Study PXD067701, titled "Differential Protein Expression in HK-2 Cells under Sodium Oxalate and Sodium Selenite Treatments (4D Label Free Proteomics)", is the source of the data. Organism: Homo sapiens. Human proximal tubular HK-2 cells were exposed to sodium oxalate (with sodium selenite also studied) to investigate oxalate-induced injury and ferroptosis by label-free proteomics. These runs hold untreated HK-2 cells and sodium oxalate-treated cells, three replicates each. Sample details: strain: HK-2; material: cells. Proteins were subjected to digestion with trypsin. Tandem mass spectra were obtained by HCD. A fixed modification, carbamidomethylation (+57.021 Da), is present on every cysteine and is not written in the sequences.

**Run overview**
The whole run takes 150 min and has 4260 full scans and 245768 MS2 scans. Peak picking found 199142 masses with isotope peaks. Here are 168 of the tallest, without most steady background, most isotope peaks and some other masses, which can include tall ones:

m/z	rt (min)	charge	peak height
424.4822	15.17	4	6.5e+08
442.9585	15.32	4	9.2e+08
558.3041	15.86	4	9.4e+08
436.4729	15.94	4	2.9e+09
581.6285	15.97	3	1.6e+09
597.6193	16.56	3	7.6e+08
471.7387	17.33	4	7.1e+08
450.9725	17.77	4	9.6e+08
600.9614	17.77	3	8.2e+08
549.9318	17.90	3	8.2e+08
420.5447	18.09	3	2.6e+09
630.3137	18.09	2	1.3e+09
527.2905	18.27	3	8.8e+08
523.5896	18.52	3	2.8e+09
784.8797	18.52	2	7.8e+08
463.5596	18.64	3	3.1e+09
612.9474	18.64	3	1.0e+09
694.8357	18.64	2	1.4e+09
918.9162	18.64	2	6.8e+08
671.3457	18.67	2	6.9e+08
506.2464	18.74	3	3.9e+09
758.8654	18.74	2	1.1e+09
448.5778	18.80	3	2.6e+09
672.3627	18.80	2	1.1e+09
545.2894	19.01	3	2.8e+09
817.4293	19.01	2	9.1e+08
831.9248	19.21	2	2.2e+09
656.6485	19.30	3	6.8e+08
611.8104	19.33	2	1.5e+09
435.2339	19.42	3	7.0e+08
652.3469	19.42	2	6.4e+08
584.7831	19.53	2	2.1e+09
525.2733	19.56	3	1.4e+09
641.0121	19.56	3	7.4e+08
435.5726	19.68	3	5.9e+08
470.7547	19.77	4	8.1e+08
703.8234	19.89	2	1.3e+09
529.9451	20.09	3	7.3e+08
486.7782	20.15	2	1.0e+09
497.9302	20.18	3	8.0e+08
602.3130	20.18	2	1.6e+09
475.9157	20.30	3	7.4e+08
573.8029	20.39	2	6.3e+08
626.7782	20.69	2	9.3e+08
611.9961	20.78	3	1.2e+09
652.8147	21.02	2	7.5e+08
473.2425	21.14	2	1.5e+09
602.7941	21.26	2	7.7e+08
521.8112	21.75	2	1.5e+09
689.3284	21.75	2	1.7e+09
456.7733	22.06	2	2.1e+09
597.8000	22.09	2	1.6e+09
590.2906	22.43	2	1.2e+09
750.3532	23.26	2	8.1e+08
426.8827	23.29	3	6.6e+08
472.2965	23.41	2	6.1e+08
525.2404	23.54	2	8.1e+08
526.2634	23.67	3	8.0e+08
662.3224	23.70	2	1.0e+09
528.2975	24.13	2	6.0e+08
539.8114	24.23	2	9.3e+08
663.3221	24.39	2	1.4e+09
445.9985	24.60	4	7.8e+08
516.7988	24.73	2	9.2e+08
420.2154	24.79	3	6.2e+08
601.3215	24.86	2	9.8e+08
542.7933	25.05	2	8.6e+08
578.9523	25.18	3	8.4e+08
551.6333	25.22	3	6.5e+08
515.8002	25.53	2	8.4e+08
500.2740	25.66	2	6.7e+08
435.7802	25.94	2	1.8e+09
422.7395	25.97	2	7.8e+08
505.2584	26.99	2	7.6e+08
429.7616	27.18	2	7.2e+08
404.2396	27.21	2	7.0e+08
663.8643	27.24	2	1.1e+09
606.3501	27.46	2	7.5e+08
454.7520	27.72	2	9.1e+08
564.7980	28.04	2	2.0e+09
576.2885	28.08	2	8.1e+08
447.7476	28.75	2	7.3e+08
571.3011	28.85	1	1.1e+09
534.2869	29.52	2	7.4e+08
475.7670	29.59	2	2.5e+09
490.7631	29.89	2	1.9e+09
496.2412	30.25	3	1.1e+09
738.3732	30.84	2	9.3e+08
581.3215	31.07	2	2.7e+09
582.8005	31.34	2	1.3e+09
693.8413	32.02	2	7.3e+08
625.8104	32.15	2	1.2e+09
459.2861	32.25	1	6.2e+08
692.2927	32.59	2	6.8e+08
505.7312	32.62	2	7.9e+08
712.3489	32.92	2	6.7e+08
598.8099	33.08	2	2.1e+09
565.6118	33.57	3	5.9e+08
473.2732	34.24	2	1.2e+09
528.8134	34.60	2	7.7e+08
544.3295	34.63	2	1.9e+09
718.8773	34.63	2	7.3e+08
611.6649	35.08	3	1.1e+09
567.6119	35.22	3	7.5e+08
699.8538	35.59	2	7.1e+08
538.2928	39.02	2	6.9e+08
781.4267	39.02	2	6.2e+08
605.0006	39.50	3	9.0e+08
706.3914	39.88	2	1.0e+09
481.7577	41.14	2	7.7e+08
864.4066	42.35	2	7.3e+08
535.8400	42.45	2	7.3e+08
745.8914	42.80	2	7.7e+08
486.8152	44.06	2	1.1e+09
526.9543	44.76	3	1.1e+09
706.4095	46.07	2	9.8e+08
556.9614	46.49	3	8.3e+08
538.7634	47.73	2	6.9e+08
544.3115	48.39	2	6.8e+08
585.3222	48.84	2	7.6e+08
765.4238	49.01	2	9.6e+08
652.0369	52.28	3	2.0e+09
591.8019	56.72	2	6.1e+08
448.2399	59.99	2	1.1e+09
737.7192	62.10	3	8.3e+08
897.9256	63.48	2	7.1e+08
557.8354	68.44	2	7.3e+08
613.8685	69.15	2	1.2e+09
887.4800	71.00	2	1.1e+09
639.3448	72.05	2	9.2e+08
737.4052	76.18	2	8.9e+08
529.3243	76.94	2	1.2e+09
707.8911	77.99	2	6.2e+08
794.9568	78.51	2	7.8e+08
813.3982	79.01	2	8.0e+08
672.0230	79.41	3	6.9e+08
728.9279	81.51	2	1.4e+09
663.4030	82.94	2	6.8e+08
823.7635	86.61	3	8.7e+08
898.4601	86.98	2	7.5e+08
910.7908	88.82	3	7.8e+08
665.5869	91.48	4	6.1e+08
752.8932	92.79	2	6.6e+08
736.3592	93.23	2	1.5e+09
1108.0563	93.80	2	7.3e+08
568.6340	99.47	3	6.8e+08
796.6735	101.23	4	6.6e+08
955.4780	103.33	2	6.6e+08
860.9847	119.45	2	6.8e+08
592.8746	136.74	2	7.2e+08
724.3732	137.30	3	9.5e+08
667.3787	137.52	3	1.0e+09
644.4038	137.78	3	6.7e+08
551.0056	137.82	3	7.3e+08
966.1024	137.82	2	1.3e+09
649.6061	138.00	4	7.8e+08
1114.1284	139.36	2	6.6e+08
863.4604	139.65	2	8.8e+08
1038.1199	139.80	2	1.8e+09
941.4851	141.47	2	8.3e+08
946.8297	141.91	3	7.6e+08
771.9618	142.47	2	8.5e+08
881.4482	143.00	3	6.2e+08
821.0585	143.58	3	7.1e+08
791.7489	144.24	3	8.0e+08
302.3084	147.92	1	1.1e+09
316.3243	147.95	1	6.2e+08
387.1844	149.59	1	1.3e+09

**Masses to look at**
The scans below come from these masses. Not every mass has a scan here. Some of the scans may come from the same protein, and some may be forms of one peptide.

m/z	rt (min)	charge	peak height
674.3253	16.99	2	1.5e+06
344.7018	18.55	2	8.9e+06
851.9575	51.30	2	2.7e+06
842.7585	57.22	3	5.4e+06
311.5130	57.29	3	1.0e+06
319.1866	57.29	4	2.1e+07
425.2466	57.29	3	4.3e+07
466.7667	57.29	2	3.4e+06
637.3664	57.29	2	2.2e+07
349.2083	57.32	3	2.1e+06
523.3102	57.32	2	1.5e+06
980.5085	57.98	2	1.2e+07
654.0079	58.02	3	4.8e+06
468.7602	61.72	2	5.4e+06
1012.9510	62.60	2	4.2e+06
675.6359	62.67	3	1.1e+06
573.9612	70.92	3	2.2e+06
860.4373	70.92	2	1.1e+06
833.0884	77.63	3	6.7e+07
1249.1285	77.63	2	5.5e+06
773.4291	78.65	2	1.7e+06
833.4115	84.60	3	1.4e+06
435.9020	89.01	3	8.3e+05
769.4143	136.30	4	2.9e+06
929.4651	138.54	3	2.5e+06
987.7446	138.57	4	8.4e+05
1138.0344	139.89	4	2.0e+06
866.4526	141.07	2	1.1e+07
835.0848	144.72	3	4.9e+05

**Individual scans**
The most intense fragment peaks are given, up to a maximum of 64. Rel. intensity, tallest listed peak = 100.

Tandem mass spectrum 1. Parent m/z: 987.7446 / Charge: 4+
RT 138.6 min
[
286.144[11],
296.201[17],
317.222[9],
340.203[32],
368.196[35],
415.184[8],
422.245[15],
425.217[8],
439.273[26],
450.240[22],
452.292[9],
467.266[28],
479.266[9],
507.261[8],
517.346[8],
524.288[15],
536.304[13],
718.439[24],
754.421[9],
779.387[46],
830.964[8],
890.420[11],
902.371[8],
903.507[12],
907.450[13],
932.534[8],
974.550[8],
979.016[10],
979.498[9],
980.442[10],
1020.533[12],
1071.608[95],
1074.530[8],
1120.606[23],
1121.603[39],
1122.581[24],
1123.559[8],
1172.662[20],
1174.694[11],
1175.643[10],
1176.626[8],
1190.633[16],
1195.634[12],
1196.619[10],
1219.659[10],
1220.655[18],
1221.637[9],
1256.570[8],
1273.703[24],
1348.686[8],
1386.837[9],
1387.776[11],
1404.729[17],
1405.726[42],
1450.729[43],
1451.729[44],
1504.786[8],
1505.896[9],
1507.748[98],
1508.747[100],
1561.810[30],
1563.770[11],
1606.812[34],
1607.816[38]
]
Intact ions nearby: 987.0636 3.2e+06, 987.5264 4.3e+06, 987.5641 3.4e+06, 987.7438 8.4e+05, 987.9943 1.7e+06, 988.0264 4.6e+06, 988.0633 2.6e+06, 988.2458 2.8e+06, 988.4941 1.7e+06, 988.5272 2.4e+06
Ranked matches:
- DAVEEGDWTATVVDQQDCTLSLQLTTPANAPIGLYR (0.60)
From: Protein-glutamine gamma-glutamyltransferase 2 (TGM2, P21980), if the peptide is right
Ion assignments:
1071.61  y10
1607.82  y29-H2O^2
1273.70  y12
718.44  y6
1172.66  y11
536.30  y10^2
903.51  y8
286.14  b3
1221.64  y22-H2O^2
479.27  y9-NH3^2
1256.57  b12-H2O
974.55  y9
902.37  b8
415.18  b4

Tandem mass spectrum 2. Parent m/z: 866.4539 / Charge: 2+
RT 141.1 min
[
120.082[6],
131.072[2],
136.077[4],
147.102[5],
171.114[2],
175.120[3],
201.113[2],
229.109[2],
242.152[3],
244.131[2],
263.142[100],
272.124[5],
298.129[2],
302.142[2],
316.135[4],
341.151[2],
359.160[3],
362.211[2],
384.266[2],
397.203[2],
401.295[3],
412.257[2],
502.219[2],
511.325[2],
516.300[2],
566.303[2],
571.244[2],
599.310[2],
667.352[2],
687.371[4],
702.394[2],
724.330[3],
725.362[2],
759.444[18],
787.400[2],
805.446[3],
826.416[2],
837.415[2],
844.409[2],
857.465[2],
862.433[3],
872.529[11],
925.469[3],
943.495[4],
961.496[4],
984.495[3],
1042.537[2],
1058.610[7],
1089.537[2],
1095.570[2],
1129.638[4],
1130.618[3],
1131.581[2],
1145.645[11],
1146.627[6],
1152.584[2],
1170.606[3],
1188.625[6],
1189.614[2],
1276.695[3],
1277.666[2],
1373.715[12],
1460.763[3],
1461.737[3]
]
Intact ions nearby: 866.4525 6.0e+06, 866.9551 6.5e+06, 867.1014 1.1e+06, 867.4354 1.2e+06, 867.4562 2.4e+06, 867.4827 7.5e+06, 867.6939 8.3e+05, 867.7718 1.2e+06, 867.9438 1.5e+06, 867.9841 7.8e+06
Ranked matches:
- DGVSPMSWIGSVDILR (0.99)
From: Protein-glutamine gamma-glutamyltransferase 2 (TGM2, P21980)
Ion assignments:
759.44  y7
872.53  y8
1145.65  y10
1058.61  y9
272.12  b3
687.37  y12^2
316.14  internal SPM
1460.76  y13
1276.70  y11
359.16  b4
175.12  y1
401.30  y3
244.13  a3
341.15  b4-H2O
502.22  internal PMSW
384.27  y3-NH3

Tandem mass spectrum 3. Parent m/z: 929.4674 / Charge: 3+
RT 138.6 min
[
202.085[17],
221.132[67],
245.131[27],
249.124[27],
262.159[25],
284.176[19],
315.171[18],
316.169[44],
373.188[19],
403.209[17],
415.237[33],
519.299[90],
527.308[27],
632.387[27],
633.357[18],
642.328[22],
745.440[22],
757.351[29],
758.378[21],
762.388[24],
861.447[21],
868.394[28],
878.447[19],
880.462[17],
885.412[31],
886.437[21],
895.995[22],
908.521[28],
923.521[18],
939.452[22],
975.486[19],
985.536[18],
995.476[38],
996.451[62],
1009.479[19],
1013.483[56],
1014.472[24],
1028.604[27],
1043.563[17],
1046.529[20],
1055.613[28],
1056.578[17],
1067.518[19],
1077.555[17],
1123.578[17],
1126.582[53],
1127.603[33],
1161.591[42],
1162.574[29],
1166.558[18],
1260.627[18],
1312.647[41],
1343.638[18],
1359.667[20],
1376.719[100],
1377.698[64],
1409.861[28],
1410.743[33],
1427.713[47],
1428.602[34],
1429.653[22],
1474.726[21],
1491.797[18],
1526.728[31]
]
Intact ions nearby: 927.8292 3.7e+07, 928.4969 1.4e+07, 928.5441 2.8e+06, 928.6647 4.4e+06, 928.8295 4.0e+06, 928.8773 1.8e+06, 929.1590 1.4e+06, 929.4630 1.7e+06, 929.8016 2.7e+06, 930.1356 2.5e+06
Ranked matches:
- APFVFAEVNADVVDWIQQDDGSVHK (0.99)
From: Protein-glutamine gamma-glutamyltransferase 2 (TGM2, P21980)
Ion assignments:
996.45  y9-NH3
1013.48  y9
316.17  b3
1312.65  y11
995.48  y9-H2O
415.24  b4
885.41  y8
1526.73  y13
757.35  y7
868.39  y8-NH3
527.31  y5
762.39  b7
642.33  y6
1474.73  b14
861.45  b8
1046.53  b10
284.18  y2
975.49  b9
1260.63  b12

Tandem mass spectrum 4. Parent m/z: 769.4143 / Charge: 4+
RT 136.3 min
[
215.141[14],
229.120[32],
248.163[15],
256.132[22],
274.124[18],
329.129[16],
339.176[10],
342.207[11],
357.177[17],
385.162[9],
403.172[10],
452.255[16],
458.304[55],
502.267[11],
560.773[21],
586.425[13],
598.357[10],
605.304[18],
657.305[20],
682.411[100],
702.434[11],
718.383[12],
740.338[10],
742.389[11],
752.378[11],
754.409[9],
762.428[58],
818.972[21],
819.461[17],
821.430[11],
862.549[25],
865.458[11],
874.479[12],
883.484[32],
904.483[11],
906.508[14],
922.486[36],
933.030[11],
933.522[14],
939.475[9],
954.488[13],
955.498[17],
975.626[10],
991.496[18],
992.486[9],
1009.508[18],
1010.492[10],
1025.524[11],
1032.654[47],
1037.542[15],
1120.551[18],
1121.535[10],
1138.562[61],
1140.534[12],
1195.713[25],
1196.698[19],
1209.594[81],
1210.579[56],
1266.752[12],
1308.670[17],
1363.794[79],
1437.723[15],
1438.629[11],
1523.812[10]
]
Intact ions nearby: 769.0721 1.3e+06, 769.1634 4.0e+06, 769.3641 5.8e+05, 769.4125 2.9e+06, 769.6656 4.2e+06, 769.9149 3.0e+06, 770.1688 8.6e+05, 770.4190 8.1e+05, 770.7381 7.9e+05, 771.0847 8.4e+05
Ranked matches: no confident match

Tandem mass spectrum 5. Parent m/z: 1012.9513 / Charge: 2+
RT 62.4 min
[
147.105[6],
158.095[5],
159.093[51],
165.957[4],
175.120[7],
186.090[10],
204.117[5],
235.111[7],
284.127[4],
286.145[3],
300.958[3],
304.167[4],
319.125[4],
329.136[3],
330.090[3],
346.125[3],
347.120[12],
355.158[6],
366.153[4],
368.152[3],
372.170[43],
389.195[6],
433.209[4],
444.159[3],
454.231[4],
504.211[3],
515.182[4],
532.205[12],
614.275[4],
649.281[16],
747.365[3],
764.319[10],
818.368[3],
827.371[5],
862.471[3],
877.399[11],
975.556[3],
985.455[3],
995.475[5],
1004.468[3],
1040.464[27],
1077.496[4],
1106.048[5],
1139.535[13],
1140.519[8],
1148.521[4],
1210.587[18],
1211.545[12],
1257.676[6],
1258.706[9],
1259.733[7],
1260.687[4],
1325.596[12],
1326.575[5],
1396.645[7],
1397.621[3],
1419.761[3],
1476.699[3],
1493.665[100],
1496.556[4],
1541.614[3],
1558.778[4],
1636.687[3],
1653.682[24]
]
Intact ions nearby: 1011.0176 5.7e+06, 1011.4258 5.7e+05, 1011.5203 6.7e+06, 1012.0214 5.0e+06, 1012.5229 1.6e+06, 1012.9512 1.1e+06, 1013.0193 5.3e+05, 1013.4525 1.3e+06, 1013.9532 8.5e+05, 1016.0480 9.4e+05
Ranked matches:
- NAWCPADAVYLDSEEER (0.99)
From: Protein-glutamine gamma-glutamyltransferase 2 (TGM2, P21980)
Ion assignments:
1493.67  y13
159.09  imm(W)
372.17  b3
1040.46  y8
1210.59  y10
649.28  y5
1139.54  y9
347.12  internal WC
1325.60  y11
532.21  b4
877.40  y7
186.09  b2
764.32  y6
1396.65  y12
175.12  y1
158.10  a2
827.37  y14^2
515.18  b4-NH3
319.13  internal WC-CO
304.17  y2
433.21  y3
284.13  internal PAD
286.15  internal DAV
1636.69  y14-NH3
818.37  y14-H2O^2
444.16  internal CPAD
504.21  a4
346.13  internal SEE

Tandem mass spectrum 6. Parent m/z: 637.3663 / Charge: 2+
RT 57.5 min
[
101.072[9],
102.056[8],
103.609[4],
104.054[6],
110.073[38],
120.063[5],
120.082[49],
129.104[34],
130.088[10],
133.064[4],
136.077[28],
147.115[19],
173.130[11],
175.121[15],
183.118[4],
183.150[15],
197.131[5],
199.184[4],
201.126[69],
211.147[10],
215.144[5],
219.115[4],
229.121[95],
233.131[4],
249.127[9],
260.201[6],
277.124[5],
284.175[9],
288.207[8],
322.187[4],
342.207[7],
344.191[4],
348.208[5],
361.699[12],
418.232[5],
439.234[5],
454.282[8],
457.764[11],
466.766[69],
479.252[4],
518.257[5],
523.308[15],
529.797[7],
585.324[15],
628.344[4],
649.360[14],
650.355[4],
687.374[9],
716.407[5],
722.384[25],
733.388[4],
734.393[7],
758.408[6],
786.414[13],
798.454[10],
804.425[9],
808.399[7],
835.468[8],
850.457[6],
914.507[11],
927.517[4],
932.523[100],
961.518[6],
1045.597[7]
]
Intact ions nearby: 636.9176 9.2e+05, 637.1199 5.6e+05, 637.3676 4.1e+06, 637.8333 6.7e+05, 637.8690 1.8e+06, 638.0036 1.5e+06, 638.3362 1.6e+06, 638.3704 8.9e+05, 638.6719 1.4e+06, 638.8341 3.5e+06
Ranked matches:
- DLLPLHMGLHK (0.99)
From: Protein-glutamine gamma-glutamyltransferase 2 (TGM2, P21980)
Ion assignments:
932.52  y8
229.12  b2
466.77  y8^2
201.13  a2
110.07  imm(H)
129.10  y1-H2O
722.38  y6
147.12  y1
183.15  internal LP-CO
585.32  y5
523.31  y9^2
649.36  internal PLHMGL
361.70  y6^2
130.09  y1-NH3
211.15  internal LP
284.18  y2
835.47  y7
454.28  y4
342.21  b3
1045.60  y9
104.05  imm(M)
348.21  internal PLH
439.23  b8^2
418.23  y7^2
479.25  internal PLHM

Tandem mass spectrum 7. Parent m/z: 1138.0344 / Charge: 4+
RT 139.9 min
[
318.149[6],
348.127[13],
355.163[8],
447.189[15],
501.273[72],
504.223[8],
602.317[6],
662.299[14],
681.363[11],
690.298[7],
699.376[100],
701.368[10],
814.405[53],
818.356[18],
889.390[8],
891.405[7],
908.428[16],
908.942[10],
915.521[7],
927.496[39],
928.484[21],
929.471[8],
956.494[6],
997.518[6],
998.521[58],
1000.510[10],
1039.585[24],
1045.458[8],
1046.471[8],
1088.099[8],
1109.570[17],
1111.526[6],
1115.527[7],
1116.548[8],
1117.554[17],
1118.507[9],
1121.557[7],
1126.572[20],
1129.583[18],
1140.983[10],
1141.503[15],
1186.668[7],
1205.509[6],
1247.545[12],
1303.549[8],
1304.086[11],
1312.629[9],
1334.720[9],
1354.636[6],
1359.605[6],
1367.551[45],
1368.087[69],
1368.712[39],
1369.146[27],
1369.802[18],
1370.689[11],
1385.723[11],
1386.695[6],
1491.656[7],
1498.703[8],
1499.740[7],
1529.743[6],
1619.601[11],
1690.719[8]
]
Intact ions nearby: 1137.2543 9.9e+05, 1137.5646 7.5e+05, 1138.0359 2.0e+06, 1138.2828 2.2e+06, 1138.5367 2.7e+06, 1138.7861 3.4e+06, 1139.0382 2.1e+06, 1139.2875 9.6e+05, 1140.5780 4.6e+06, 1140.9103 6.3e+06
Ranked matches:
- SEMIWNFHCWVESWMTRPDLQPGYEGWQALDPTPQEK (0.90)
From: Protein-glutamine gamma-glutamyltransferase 2 (TGM2, P21980)
Ion assignments:
699.38  y6
501.27  y4
998.52  y9
814.41  y7
927.50  y8
1126.57  y10
908.43  y16^2
447.19  internal PGYE
348.13  b3
681.36  y6-H2O
1140.98  b17^2
1312.63  y11
1303.55  b20^2
1045.46  b8
1498.70  y13
355.16  internal PQE
1115.53  y28^3
1205.51  b9
602.32  y5

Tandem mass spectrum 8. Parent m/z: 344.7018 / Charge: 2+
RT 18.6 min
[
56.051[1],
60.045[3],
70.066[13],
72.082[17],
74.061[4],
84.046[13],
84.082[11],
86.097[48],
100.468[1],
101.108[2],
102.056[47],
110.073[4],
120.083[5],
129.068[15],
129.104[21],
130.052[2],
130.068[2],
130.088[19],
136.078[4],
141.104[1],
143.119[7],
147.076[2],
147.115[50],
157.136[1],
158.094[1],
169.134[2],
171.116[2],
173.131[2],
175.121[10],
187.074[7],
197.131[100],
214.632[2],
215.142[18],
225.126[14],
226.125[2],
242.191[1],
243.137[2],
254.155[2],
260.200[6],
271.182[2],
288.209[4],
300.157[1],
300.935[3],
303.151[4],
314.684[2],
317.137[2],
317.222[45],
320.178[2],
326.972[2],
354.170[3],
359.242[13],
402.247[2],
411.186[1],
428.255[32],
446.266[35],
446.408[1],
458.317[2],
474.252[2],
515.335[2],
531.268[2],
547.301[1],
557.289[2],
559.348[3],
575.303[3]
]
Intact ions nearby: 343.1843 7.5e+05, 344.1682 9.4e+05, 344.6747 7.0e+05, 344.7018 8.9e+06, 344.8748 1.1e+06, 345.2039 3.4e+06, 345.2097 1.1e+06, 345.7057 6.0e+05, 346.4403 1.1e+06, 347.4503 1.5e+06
Ranked matches: none found

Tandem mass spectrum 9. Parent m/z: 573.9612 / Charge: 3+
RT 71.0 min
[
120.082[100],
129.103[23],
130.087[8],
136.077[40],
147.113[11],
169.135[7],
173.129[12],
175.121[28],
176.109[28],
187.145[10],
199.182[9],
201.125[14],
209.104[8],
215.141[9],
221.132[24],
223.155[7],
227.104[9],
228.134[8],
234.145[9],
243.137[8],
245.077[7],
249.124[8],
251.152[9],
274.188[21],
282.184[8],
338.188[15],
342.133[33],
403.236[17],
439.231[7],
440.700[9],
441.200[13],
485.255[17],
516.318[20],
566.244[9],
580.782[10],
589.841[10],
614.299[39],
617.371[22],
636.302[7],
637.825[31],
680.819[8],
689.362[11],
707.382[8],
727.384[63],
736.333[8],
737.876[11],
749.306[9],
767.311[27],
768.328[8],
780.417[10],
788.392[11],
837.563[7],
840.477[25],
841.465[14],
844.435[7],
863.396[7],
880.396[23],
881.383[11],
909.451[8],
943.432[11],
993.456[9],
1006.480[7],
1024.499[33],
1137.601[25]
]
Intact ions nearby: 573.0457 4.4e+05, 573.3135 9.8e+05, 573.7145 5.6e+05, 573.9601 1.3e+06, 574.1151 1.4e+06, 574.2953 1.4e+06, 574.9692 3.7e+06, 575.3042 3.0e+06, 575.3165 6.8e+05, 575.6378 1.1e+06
Ranked matches:
- AHDQNSNLLIEYFR (0.99)
From: Protein-glutamine gamma-glutamyltransferase 2 (TGM2, P21980)
Ion assignments:
120.08  imm(F)
727.38  y5
136.08  imm(Y)
614.30  y4
175.12  y1
767.31  b7
840.48  y6
1137.60  y9-NH3
880.40  b8
485.26  y3
749.31  b7-H2O
566.24  b5
440.70  b8^2
215.14  internal IE-CO
209.10  b2
228.13  internal NL
243.14  internal IE

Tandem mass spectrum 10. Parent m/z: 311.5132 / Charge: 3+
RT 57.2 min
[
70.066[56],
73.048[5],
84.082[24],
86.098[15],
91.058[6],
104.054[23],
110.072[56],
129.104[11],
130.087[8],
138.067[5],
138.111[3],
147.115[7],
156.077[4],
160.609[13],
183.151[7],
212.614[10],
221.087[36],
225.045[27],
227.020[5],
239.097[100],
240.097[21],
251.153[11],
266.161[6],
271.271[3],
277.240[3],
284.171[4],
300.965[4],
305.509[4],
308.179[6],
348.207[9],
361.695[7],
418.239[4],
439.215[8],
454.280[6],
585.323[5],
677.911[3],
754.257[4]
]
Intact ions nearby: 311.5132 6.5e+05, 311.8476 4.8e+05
Against scan 6, this peptide measures about 341.20 Da lighter. The two peak together, so the shorter may have broken off the longer in the ion source. Shared peaks include scan 6's y1, y2, y4, y5, y6^2 and y7^2.
Ranked matches:
- PLHMGLHK (0.95)
From: Protein-glutamine gamma-glutamyltransferase 2 (TGM2, P21980)
Ion assignments:
70.07  imm(P)
110.07  imm(H)
84.08  imm(K-NH3)
104.05  imm(M)
86.10  imm(L/I)
129.10  y1-H2O
348.21  b3
130.09  y1-NH3
439.22  internal LHMG
183.15  a2
361.70  y6^2
147.12  y1
454.28  y4
266.16  y2-H2O
585.32  y5
418.24  y7^2
284.17  y2
305.51  prec-H2O^3

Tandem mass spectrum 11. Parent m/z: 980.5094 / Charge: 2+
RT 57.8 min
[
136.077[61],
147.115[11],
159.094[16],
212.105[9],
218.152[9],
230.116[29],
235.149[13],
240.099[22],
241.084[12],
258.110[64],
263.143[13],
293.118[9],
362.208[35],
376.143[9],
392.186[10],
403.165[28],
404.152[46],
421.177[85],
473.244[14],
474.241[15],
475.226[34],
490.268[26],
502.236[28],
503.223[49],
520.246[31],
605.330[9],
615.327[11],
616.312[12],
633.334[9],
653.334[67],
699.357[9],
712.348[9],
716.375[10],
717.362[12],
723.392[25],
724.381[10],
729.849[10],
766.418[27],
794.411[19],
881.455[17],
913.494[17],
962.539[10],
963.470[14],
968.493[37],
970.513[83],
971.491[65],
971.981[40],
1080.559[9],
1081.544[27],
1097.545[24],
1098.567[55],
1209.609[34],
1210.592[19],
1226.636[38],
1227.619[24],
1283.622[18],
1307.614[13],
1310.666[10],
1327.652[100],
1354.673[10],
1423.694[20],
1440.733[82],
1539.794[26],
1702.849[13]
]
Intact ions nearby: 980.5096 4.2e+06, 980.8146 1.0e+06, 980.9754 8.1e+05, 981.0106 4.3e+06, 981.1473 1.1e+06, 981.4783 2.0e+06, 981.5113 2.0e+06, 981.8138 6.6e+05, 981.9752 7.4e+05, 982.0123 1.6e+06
Ranked matches:
- QEYVLTQQGFIYQGSAK (0.99)
From: Protein-glutamine gamma-glutamyltransferase 2 (TGM2, P21980)
Ion assignments:
1327.65  y12
421.18  b3
970.51  y9
1440.73  y13
653.33  y6
971.49  prec-H2O^2
258.11  b2
136.08  imm(Y)
1098.57  y10
503.22  b4-NH3
404.15  b3-NH3
971.98  prec-NH3^2
1226.64  y11
362.21  y4
1209.61  y11-NH3
520.25  b4
230.12  a2
502.24  b4-H2O
403.17  b3-H2O
766.42  y7
1081.54  y10-NH3
490.27  y5
240.10  b2-H2O
913.49  y8
473.24  y5-NH3
263.14  internal YV
235.15  internal YV-CO
616.31  b5-NH3
717.36  b6-NH3
241.08  b2-NH3
615.33  b5-H2O
147.12  y1
392.19  internal EYV
716.38  b6-H2O
1310.67  y12-NH3
1080.56  y10-H2O
218.15  y2
633.33  b5
293.12  internal EY

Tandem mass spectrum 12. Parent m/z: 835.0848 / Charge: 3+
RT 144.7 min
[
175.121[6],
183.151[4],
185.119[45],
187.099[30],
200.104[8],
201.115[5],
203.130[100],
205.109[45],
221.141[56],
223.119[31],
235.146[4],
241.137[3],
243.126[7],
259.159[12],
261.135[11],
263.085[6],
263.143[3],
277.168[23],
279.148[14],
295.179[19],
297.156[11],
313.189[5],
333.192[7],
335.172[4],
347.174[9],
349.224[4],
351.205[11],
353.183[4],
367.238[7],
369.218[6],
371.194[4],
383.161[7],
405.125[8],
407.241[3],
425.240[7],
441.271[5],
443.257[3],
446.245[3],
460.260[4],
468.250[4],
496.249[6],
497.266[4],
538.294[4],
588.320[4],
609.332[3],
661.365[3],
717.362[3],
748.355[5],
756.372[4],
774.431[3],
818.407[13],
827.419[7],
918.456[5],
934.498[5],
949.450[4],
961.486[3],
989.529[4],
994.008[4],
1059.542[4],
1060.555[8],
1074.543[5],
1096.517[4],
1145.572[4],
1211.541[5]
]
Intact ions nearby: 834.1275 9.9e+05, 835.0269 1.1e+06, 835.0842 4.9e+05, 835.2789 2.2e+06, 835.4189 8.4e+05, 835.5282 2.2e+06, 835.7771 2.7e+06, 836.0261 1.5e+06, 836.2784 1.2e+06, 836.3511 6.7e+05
Ranked matches:
- YVVGELIWNFADFMTEQSPTR (0.90)
From: Beta-glucuronidase (GUSB, P08236)
Ion assignments:
818.41  y7
175.12  y1
1211.54  y10
949.45  y8
588.32  y5
1096.52  y9
235.15  a2
460.26  y4
717.36  y6
661.37  b6
263.14  b2
774.43  b7

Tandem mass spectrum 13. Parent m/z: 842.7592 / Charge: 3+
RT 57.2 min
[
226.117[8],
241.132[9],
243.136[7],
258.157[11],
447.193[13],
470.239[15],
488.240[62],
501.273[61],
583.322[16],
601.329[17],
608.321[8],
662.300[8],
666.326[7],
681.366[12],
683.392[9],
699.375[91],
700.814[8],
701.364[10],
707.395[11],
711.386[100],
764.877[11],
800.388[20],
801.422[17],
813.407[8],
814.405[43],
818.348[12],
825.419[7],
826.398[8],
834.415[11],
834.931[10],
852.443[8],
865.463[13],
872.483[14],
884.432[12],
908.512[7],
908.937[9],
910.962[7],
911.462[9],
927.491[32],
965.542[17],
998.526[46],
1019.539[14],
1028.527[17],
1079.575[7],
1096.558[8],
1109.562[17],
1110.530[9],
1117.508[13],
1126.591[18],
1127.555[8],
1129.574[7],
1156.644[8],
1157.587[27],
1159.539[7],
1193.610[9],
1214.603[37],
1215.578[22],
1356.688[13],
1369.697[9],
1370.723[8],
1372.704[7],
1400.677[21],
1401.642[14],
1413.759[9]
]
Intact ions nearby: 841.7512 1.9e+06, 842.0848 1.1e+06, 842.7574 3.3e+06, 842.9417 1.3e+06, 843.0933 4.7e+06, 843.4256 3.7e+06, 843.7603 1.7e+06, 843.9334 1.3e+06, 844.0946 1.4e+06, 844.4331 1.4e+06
Compared with scan 7, this peptide measures about 2022.85 Da lighter. The peaks in common include scan 7's y4, y6, y7, y8, y9 and y10.
Ranked matches:
- TRPDLQPGYEGWQALDPTPQEK (0.99)
From: Protein-glutamine gamma-glutamyltransferase 2 (TGM2, P21980)
Ion assignments:
711.39  b6
699.38  y6
501.27  y4
998.53  y9
814.41  y7
1214.60  b11
927.49  y8
1157.59  b10
1400.68  b12
800.39  b14^2
1126.59  y10
1028.53  b9
1109.56  y10-NH3
583.32  b5
470.24  b4
865.46  b8
447.19  internal PGYE
681.37  y6-H2O
258.16  b2
764.88  b13^2
241.13  b2-NH3
683.39  a6
1369.70  y12
1129.57  a10

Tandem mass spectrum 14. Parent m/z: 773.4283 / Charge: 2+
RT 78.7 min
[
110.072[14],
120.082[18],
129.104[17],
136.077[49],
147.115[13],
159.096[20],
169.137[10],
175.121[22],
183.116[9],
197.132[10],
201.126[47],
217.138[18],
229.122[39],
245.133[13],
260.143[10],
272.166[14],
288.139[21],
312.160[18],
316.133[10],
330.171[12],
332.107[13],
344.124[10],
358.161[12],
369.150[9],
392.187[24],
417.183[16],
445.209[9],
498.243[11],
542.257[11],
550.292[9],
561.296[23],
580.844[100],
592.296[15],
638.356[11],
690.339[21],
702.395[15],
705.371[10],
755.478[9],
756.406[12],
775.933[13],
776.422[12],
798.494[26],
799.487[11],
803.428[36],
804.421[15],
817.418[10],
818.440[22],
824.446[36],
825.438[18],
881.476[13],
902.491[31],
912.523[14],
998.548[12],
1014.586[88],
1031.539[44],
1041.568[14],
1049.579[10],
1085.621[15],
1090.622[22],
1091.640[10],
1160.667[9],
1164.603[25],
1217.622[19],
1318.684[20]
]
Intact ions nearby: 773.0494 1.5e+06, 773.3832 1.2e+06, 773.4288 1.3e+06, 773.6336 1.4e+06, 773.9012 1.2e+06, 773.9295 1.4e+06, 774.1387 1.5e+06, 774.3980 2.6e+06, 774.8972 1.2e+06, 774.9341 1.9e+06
Ranked matches:
- DLYLENPEIK[+43.0058]IR (0.75)
From: Protein-glutamine gamma-glutamyltransferase 2 (TGM2, P21980), if the peptide is right
Ion assignments:
136.08  imm(Y)
201.13  a2
229.12  b2
798.49  y6
392.19  b3
175.12  y1

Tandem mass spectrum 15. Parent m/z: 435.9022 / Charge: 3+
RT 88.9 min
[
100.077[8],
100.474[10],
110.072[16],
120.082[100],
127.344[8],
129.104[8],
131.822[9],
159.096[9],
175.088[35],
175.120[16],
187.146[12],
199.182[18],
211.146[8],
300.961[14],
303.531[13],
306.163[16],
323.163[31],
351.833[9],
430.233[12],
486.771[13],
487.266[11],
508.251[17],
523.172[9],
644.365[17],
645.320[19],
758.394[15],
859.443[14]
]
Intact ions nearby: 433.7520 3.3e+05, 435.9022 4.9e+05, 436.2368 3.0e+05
Ranked matches:
- FWLTLHFEGR (0.99)
From: Protein-glutamine gamma-glutamyltransferase 2 (TGM2, P21980)
Ion assignments:
120.08  imm(F)
323.16  y5^2
645.32  y5
508.25  y4
306.16  a2
175.12  y1
110.07  imm(H)
758.39  y6
859.44  y7
486.77  y8^2
430.23  y7^2

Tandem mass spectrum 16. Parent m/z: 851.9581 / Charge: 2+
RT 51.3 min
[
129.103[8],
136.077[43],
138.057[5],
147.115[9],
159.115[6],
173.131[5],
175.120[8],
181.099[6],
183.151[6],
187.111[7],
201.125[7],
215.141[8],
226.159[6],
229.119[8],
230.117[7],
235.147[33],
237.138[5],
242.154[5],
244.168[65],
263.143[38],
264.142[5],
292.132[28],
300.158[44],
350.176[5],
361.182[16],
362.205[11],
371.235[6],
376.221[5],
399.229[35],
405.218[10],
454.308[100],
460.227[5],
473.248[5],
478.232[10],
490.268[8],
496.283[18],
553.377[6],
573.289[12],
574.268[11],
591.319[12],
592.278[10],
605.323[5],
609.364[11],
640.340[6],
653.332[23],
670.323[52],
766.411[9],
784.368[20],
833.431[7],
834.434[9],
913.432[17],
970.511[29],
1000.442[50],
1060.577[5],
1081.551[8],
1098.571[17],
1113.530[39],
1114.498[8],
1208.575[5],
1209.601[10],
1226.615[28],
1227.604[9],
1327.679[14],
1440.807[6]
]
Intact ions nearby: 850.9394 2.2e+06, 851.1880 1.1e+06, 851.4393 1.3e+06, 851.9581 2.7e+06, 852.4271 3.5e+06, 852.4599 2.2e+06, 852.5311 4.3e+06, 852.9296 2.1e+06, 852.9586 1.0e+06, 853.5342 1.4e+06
Compared with scan 11, this peptide measures about 257.10 Da lighter. Shared peaks include that scan's y4, y5, y6, y7, y9, y10, y11 and y12. Moved by the same mass: that scan's b4 to 263.14 (b2 here), b5 to 376.22 (b3 here).
Ranked matches:
- YVLTQQGFIYQGSAK (0.99)
From: Protein-glutamine gamma-glutamyltransferase 2 (TGM2, P21980)
Ion assignments:
136.08  imm(Y)
263.14  b2
235.15  a2
970.51  y9
1226.62  y11
653.33  y6
1098.57  y10
1327.68  y12
362.21  y4
405.22  internal IYQ
1209.60  y11-NH3
766.41  y7
147.12  y1
1081.55  y10-NH3
490.27  y5
129.10  y1-H2O
201.13  y2-NH3
376.22  b3
605.32  b5
473.25  y5-NH3

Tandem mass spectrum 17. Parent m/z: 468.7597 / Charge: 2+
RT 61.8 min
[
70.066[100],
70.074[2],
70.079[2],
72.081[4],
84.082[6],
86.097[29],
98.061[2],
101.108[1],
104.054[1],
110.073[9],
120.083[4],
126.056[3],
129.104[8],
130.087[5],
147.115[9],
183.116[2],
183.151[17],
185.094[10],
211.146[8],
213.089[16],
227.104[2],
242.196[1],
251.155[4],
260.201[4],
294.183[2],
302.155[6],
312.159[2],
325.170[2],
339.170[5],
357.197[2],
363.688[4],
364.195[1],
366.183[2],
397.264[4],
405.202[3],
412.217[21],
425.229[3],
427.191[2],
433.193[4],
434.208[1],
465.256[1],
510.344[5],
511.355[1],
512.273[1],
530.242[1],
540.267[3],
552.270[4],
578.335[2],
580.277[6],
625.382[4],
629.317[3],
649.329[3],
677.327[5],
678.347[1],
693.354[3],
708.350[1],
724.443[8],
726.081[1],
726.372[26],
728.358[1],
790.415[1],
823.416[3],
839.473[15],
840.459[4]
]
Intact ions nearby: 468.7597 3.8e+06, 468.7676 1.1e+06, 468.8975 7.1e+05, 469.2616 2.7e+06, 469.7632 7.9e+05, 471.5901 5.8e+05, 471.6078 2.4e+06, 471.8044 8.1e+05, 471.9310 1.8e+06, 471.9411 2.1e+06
Ranked matches:
- LPPGFMFK (0.99)
From: Myc box-dependent-interacting protein 1 (BIN1, O00499)
Ion assignments:
70.07  imm(P)
86.10  imm(L/I)
726.37  y6
412.22  y7^2
183.15  a2
147.12  y1
129.10  y1-H2O
211.15  b2
302.16  internal PGF
84.08  imm(K-NH3)
130.09  y1-NH3
120.08  imm(F)
363.69  y6^2
433.19  internal PGFM
823.42  y7
629.32  y5
425.23  y3
294.18  y2
790.42  b7
104.05  imm(M)
101.11  imm(K)

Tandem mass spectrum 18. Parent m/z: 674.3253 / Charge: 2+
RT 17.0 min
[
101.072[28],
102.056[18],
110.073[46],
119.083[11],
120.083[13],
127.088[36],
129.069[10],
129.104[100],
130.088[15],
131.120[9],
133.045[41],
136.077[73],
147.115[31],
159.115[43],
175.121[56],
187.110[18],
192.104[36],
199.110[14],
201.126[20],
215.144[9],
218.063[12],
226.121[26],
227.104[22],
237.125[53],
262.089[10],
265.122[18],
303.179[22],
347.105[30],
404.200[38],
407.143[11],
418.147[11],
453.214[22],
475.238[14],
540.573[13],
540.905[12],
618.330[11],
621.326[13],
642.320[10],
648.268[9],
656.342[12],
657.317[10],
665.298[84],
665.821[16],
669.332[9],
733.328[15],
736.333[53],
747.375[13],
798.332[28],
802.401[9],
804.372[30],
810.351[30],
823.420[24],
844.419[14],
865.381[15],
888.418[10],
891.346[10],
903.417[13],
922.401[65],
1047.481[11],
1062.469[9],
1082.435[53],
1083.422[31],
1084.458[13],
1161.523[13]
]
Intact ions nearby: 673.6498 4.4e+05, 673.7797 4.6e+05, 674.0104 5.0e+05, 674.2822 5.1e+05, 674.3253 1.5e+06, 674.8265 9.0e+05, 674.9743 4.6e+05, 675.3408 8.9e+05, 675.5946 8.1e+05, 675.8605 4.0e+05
Ranked matches:
- SVNGSVAEEAPCK (0.99)
From: A-kinase anchor protein 17A (AKAP17A, Q02040)
Ion assignments:
129.10  y1-H2O
159.12  a2
133.05  imm(C(cam))
404.20  y3
147.12  y1
804.37  y7
102.06  imm(E)
187.11  b2
733.33  y6
130.09  y1-NH3
475.24  y4
903.42  y8
1161.52  y11
1047.48  y10

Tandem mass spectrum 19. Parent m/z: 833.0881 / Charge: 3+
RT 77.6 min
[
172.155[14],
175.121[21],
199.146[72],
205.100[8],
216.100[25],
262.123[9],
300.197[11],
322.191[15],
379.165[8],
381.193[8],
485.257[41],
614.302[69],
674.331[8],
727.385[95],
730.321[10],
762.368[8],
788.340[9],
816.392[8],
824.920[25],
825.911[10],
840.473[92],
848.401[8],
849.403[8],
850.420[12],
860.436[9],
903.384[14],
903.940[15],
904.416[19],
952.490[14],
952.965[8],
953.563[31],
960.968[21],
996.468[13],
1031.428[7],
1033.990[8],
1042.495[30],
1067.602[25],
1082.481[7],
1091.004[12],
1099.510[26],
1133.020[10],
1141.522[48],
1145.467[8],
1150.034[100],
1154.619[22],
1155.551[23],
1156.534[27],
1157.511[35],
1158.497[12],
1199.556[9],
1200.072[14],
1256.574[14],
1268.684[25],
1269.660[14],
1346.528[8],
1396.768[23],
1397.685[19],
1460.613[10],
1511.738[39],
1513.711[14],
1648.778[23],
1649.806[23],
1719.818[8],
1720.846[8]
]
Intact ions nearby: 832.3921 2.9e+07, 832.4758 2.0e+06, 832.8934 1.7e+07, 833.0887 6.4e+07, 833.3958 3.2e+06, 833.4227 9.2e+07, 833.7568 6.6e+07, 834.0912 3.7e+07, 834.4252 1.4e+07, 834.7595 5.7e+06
Against scan 9, the neutral mass is about 777.38 Da heavier. Shared peaks include that scan's y1, y3, y4, y5 and y6.
Ranked matches:
- VVTNYNSAHDQNSNLLIEYFR (0.99)
From: Protein-glutamine gamma-glutamyltransferase 2 (TGM2, P21980)
Ion assignments:
1150.03  y19^2
727.39  y5
840.47  y6
199.15  b2
614.30  y4
1141.52  y19-NH3^2
485.26  y3
1511.74  y12
953.56  y7
1042.50  y17^2
1099.51  y18^2
824.92  y13^2
216.10  internal TN
1268.68  y10
1067.60  y8
1648.78  y13
1154.62  y9
175.12  y1
960.97  y16^2
903.94  y15^2
322.19  y2
1091.00  y18-NH3^2
300.20  b3
860.44  y14^2
1199.56  y20^2
849.40  b8
1033.99  y17-NH3^2
816.39  y13-NH3^2
379.17  internal TNY
674.33  b6-NH3
1719.82  y14

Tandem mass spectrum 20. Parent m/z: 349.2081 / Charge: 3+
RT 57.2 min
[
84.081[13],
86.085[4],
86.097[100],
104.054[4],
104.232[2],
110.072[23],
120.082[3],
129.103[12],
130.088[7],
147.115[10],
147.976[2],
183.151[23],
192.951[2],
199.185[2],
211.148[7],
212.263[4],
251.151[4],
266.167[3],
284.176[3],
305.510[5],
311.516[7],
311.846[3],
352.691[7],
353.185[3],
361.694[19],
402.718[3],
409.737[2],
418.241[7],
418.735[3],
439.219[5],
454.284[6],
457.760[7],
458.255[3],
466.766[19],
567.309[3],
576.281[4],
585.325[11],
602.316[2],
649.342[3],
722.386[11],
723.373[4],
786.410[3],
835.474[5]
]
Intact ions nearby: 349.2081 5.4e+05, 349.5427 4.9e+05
Relative to scan 10, this peptide measures about 113.08 Da heavier. The peaks in common include scan 10's y1, y2, y4, y5, y6^2 and y7^2.
Ranked matches:
- LPLHMGLHK (0.99)
From: Protein-glutamine gamma-glutamyltransferase 2 (TGM2, P21980)
Ion assignments:
86.10  imm(L/I)
110.07  imm(H)
183.15  a2
466.77  y8^2
361.69  y6^2
84.08  imm(K-NH3)
129.10  y1-H2O
722.39  y6
585.33  y5
147.12  y1
311.52  y8^3
211.15  b2
130.09  y1-NH3
418.24  y7^2
454.28  y4
439.22  internal LHMG
835.47  y7
104.05  imm(M)
284.18  y2
266.17  y2-H2O
458.26  y8-NH3^2
353.19  y6-NH3^2

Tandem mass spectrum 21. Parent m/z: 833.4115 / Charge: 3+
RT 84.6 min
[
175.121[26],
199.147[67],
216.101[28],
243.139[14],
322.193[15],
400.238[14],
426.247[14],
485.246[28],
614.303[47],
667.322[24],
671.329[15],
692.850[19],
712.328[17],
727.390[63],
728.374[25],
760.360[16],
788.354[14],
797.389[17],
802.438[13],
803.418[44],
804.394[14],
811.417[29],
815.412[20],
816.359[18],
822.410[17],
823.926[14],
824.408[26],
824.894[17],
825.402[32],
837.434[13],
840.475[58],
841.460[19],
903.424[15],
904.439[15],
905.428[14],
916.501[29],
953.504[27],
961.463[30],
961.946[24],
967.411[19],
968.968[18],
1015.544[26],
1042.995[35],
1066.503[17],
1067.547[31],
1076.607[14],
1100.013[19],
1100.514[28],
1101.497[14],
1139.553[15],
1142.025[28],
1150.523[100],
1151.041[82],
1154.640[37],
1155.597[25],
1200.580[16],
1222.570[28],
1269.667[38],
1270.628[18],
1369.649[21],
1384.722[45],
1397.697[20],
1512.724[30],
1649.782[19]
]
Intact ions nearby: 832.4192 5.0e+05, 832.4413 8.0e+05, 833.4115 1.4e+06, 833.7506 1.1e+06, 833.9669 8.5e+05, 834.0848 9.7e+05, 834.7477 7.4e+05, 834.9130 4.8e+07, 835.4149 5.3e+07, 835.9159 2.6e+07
Relative to scan 19, the neutral mass is about 0.97 Da heavier. The peaks in common include that scan's b2, y1, y2, y3, y4, y5, y6 and y9. Shifted by that mass, divided by the ion's charge: scan 19's y10 to 1269.67, y12 to 1512.72, y13 to 1649.78, y13^2 to 825.40, y15^2 to 904.44.
Ranked matches:
- VVTNYNSAHDQN[+0.9840]SNLLIEYFR (0.85)
- VVTNYNSAHDQNSN[+0.9840]LLIEYFR (0.10)
Same sequence; the site is what is uncertain.
From: Protein-glutamine gamma-glutamyltransferase 2 (TGM2, P21980)
Ion assignments (top candidate):
1150.52  y19^2
199.15  b2
727.39  y5
840.48  y6
614.30  y4
1269.67  y10
1154.64  y9
1043.00  y17^2
825.40  y13^2
1512.72  y12
961.46  y16^2
485.25  y3
1142.03  y19-NH3^2
1100.51  y18^2 13C
216.10  internal TN
175.12  y1
1397.70  y11
1100.01  y18^2
1649.78  y13
760.36  b7-H2O
904.44  y15^2
322.19  y2
1101.50  b10

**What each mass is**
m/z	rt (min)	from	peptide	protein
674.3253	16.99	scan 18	SVNGSVAEEAPCK	AKAP17A
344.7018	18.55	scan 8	unassigned	-
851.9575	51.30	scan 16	YVLTQQGFIYQGSAK	TGM2
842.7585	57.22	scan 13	TRPDLQPGYEGWQALDPTPQEK	TGM2
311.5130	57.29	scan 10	PLHMGLHK	TGM2
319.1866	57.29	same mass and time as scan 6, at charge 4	DLLPLHMGLHK	TGM2
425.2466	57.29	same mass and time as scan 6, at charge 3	DLLPLHMGLHK	TGM2
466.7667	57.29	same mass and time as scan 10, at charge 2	PLHMGLHK	TGM2
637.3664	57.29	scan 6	DLLPLHMGLHK	TGM2
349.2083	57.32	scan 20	LPLHMGLHK	TGM2
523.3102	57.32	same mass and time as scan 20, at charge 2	LPLHMGLHK	TGM2
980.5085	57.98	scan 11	QEYVLTQQGFIYQGSAK	TGM2
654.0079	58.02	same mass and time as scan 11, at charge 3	QEYVLTQQGFIYQGSAK	TGM2
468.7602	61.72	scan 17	LPPGFMFK	BIN1
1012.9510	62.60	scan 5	NAWCPADAVYLDSEEER	TGM2
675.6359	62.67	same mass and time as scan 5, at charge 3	NAWCPADAVYLDSEEER	TGM2
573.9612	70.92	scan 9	AHDQNSNLLIEYFR	TGM2
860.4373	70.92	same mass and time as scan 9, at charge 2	AHDQNSNLLIEYFR	TGM2
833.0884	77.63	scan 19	VVTNYNSAHDQNSNLLIEYFR	TGM2
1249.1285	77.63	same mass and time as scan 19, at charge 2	VVTNYNSAHDQNSNLLIEYFR	TGM2
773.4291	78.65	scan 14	DLYLENPEIK[+43.0058]IR (uncertain)	TGM2, if the peptide is right
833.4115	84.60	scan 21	VVTNYNSAHDQN[+0.9840]SNLLIEYFR (site uncertain)	TGM2
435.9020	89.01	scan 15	FWLTLHFEGR	TGM2
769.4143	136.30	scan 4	unassigned	-
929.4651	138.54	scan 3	APFVFAEVNADVVDWIQQDDGSVHK	TGM2
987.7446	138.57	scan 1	DAVEEGDWTATVVDQQDCTLSLQLTTPANAPIGLYR (uncertain)	TGM2, if the peptide is right
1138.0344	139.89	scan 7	SEMIWNFHCWVESWMTRPDLQPGYEGWQALDPTPQEK	TGM2
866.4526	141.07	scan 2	DGVSPMSWIGSVDILR	TGM2
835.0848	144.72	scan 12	YVVGELIWNFADFMTEQSPTR	GUSB

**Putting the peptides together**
- Scans 2, 3, 5, 6, 7, 9, 10, 11, 13, 15, 16, 19, 20 and 21: 13 peptides of Protein-glutamine gamma-glutamyltransferase 2 (TGM2, P21980). These scans cover residues 39-48, 140-173, 247-262, 297-317, 328-364, 390-414 and 653-663 of its 687 residues. Scans 1 and 14 may belong here too.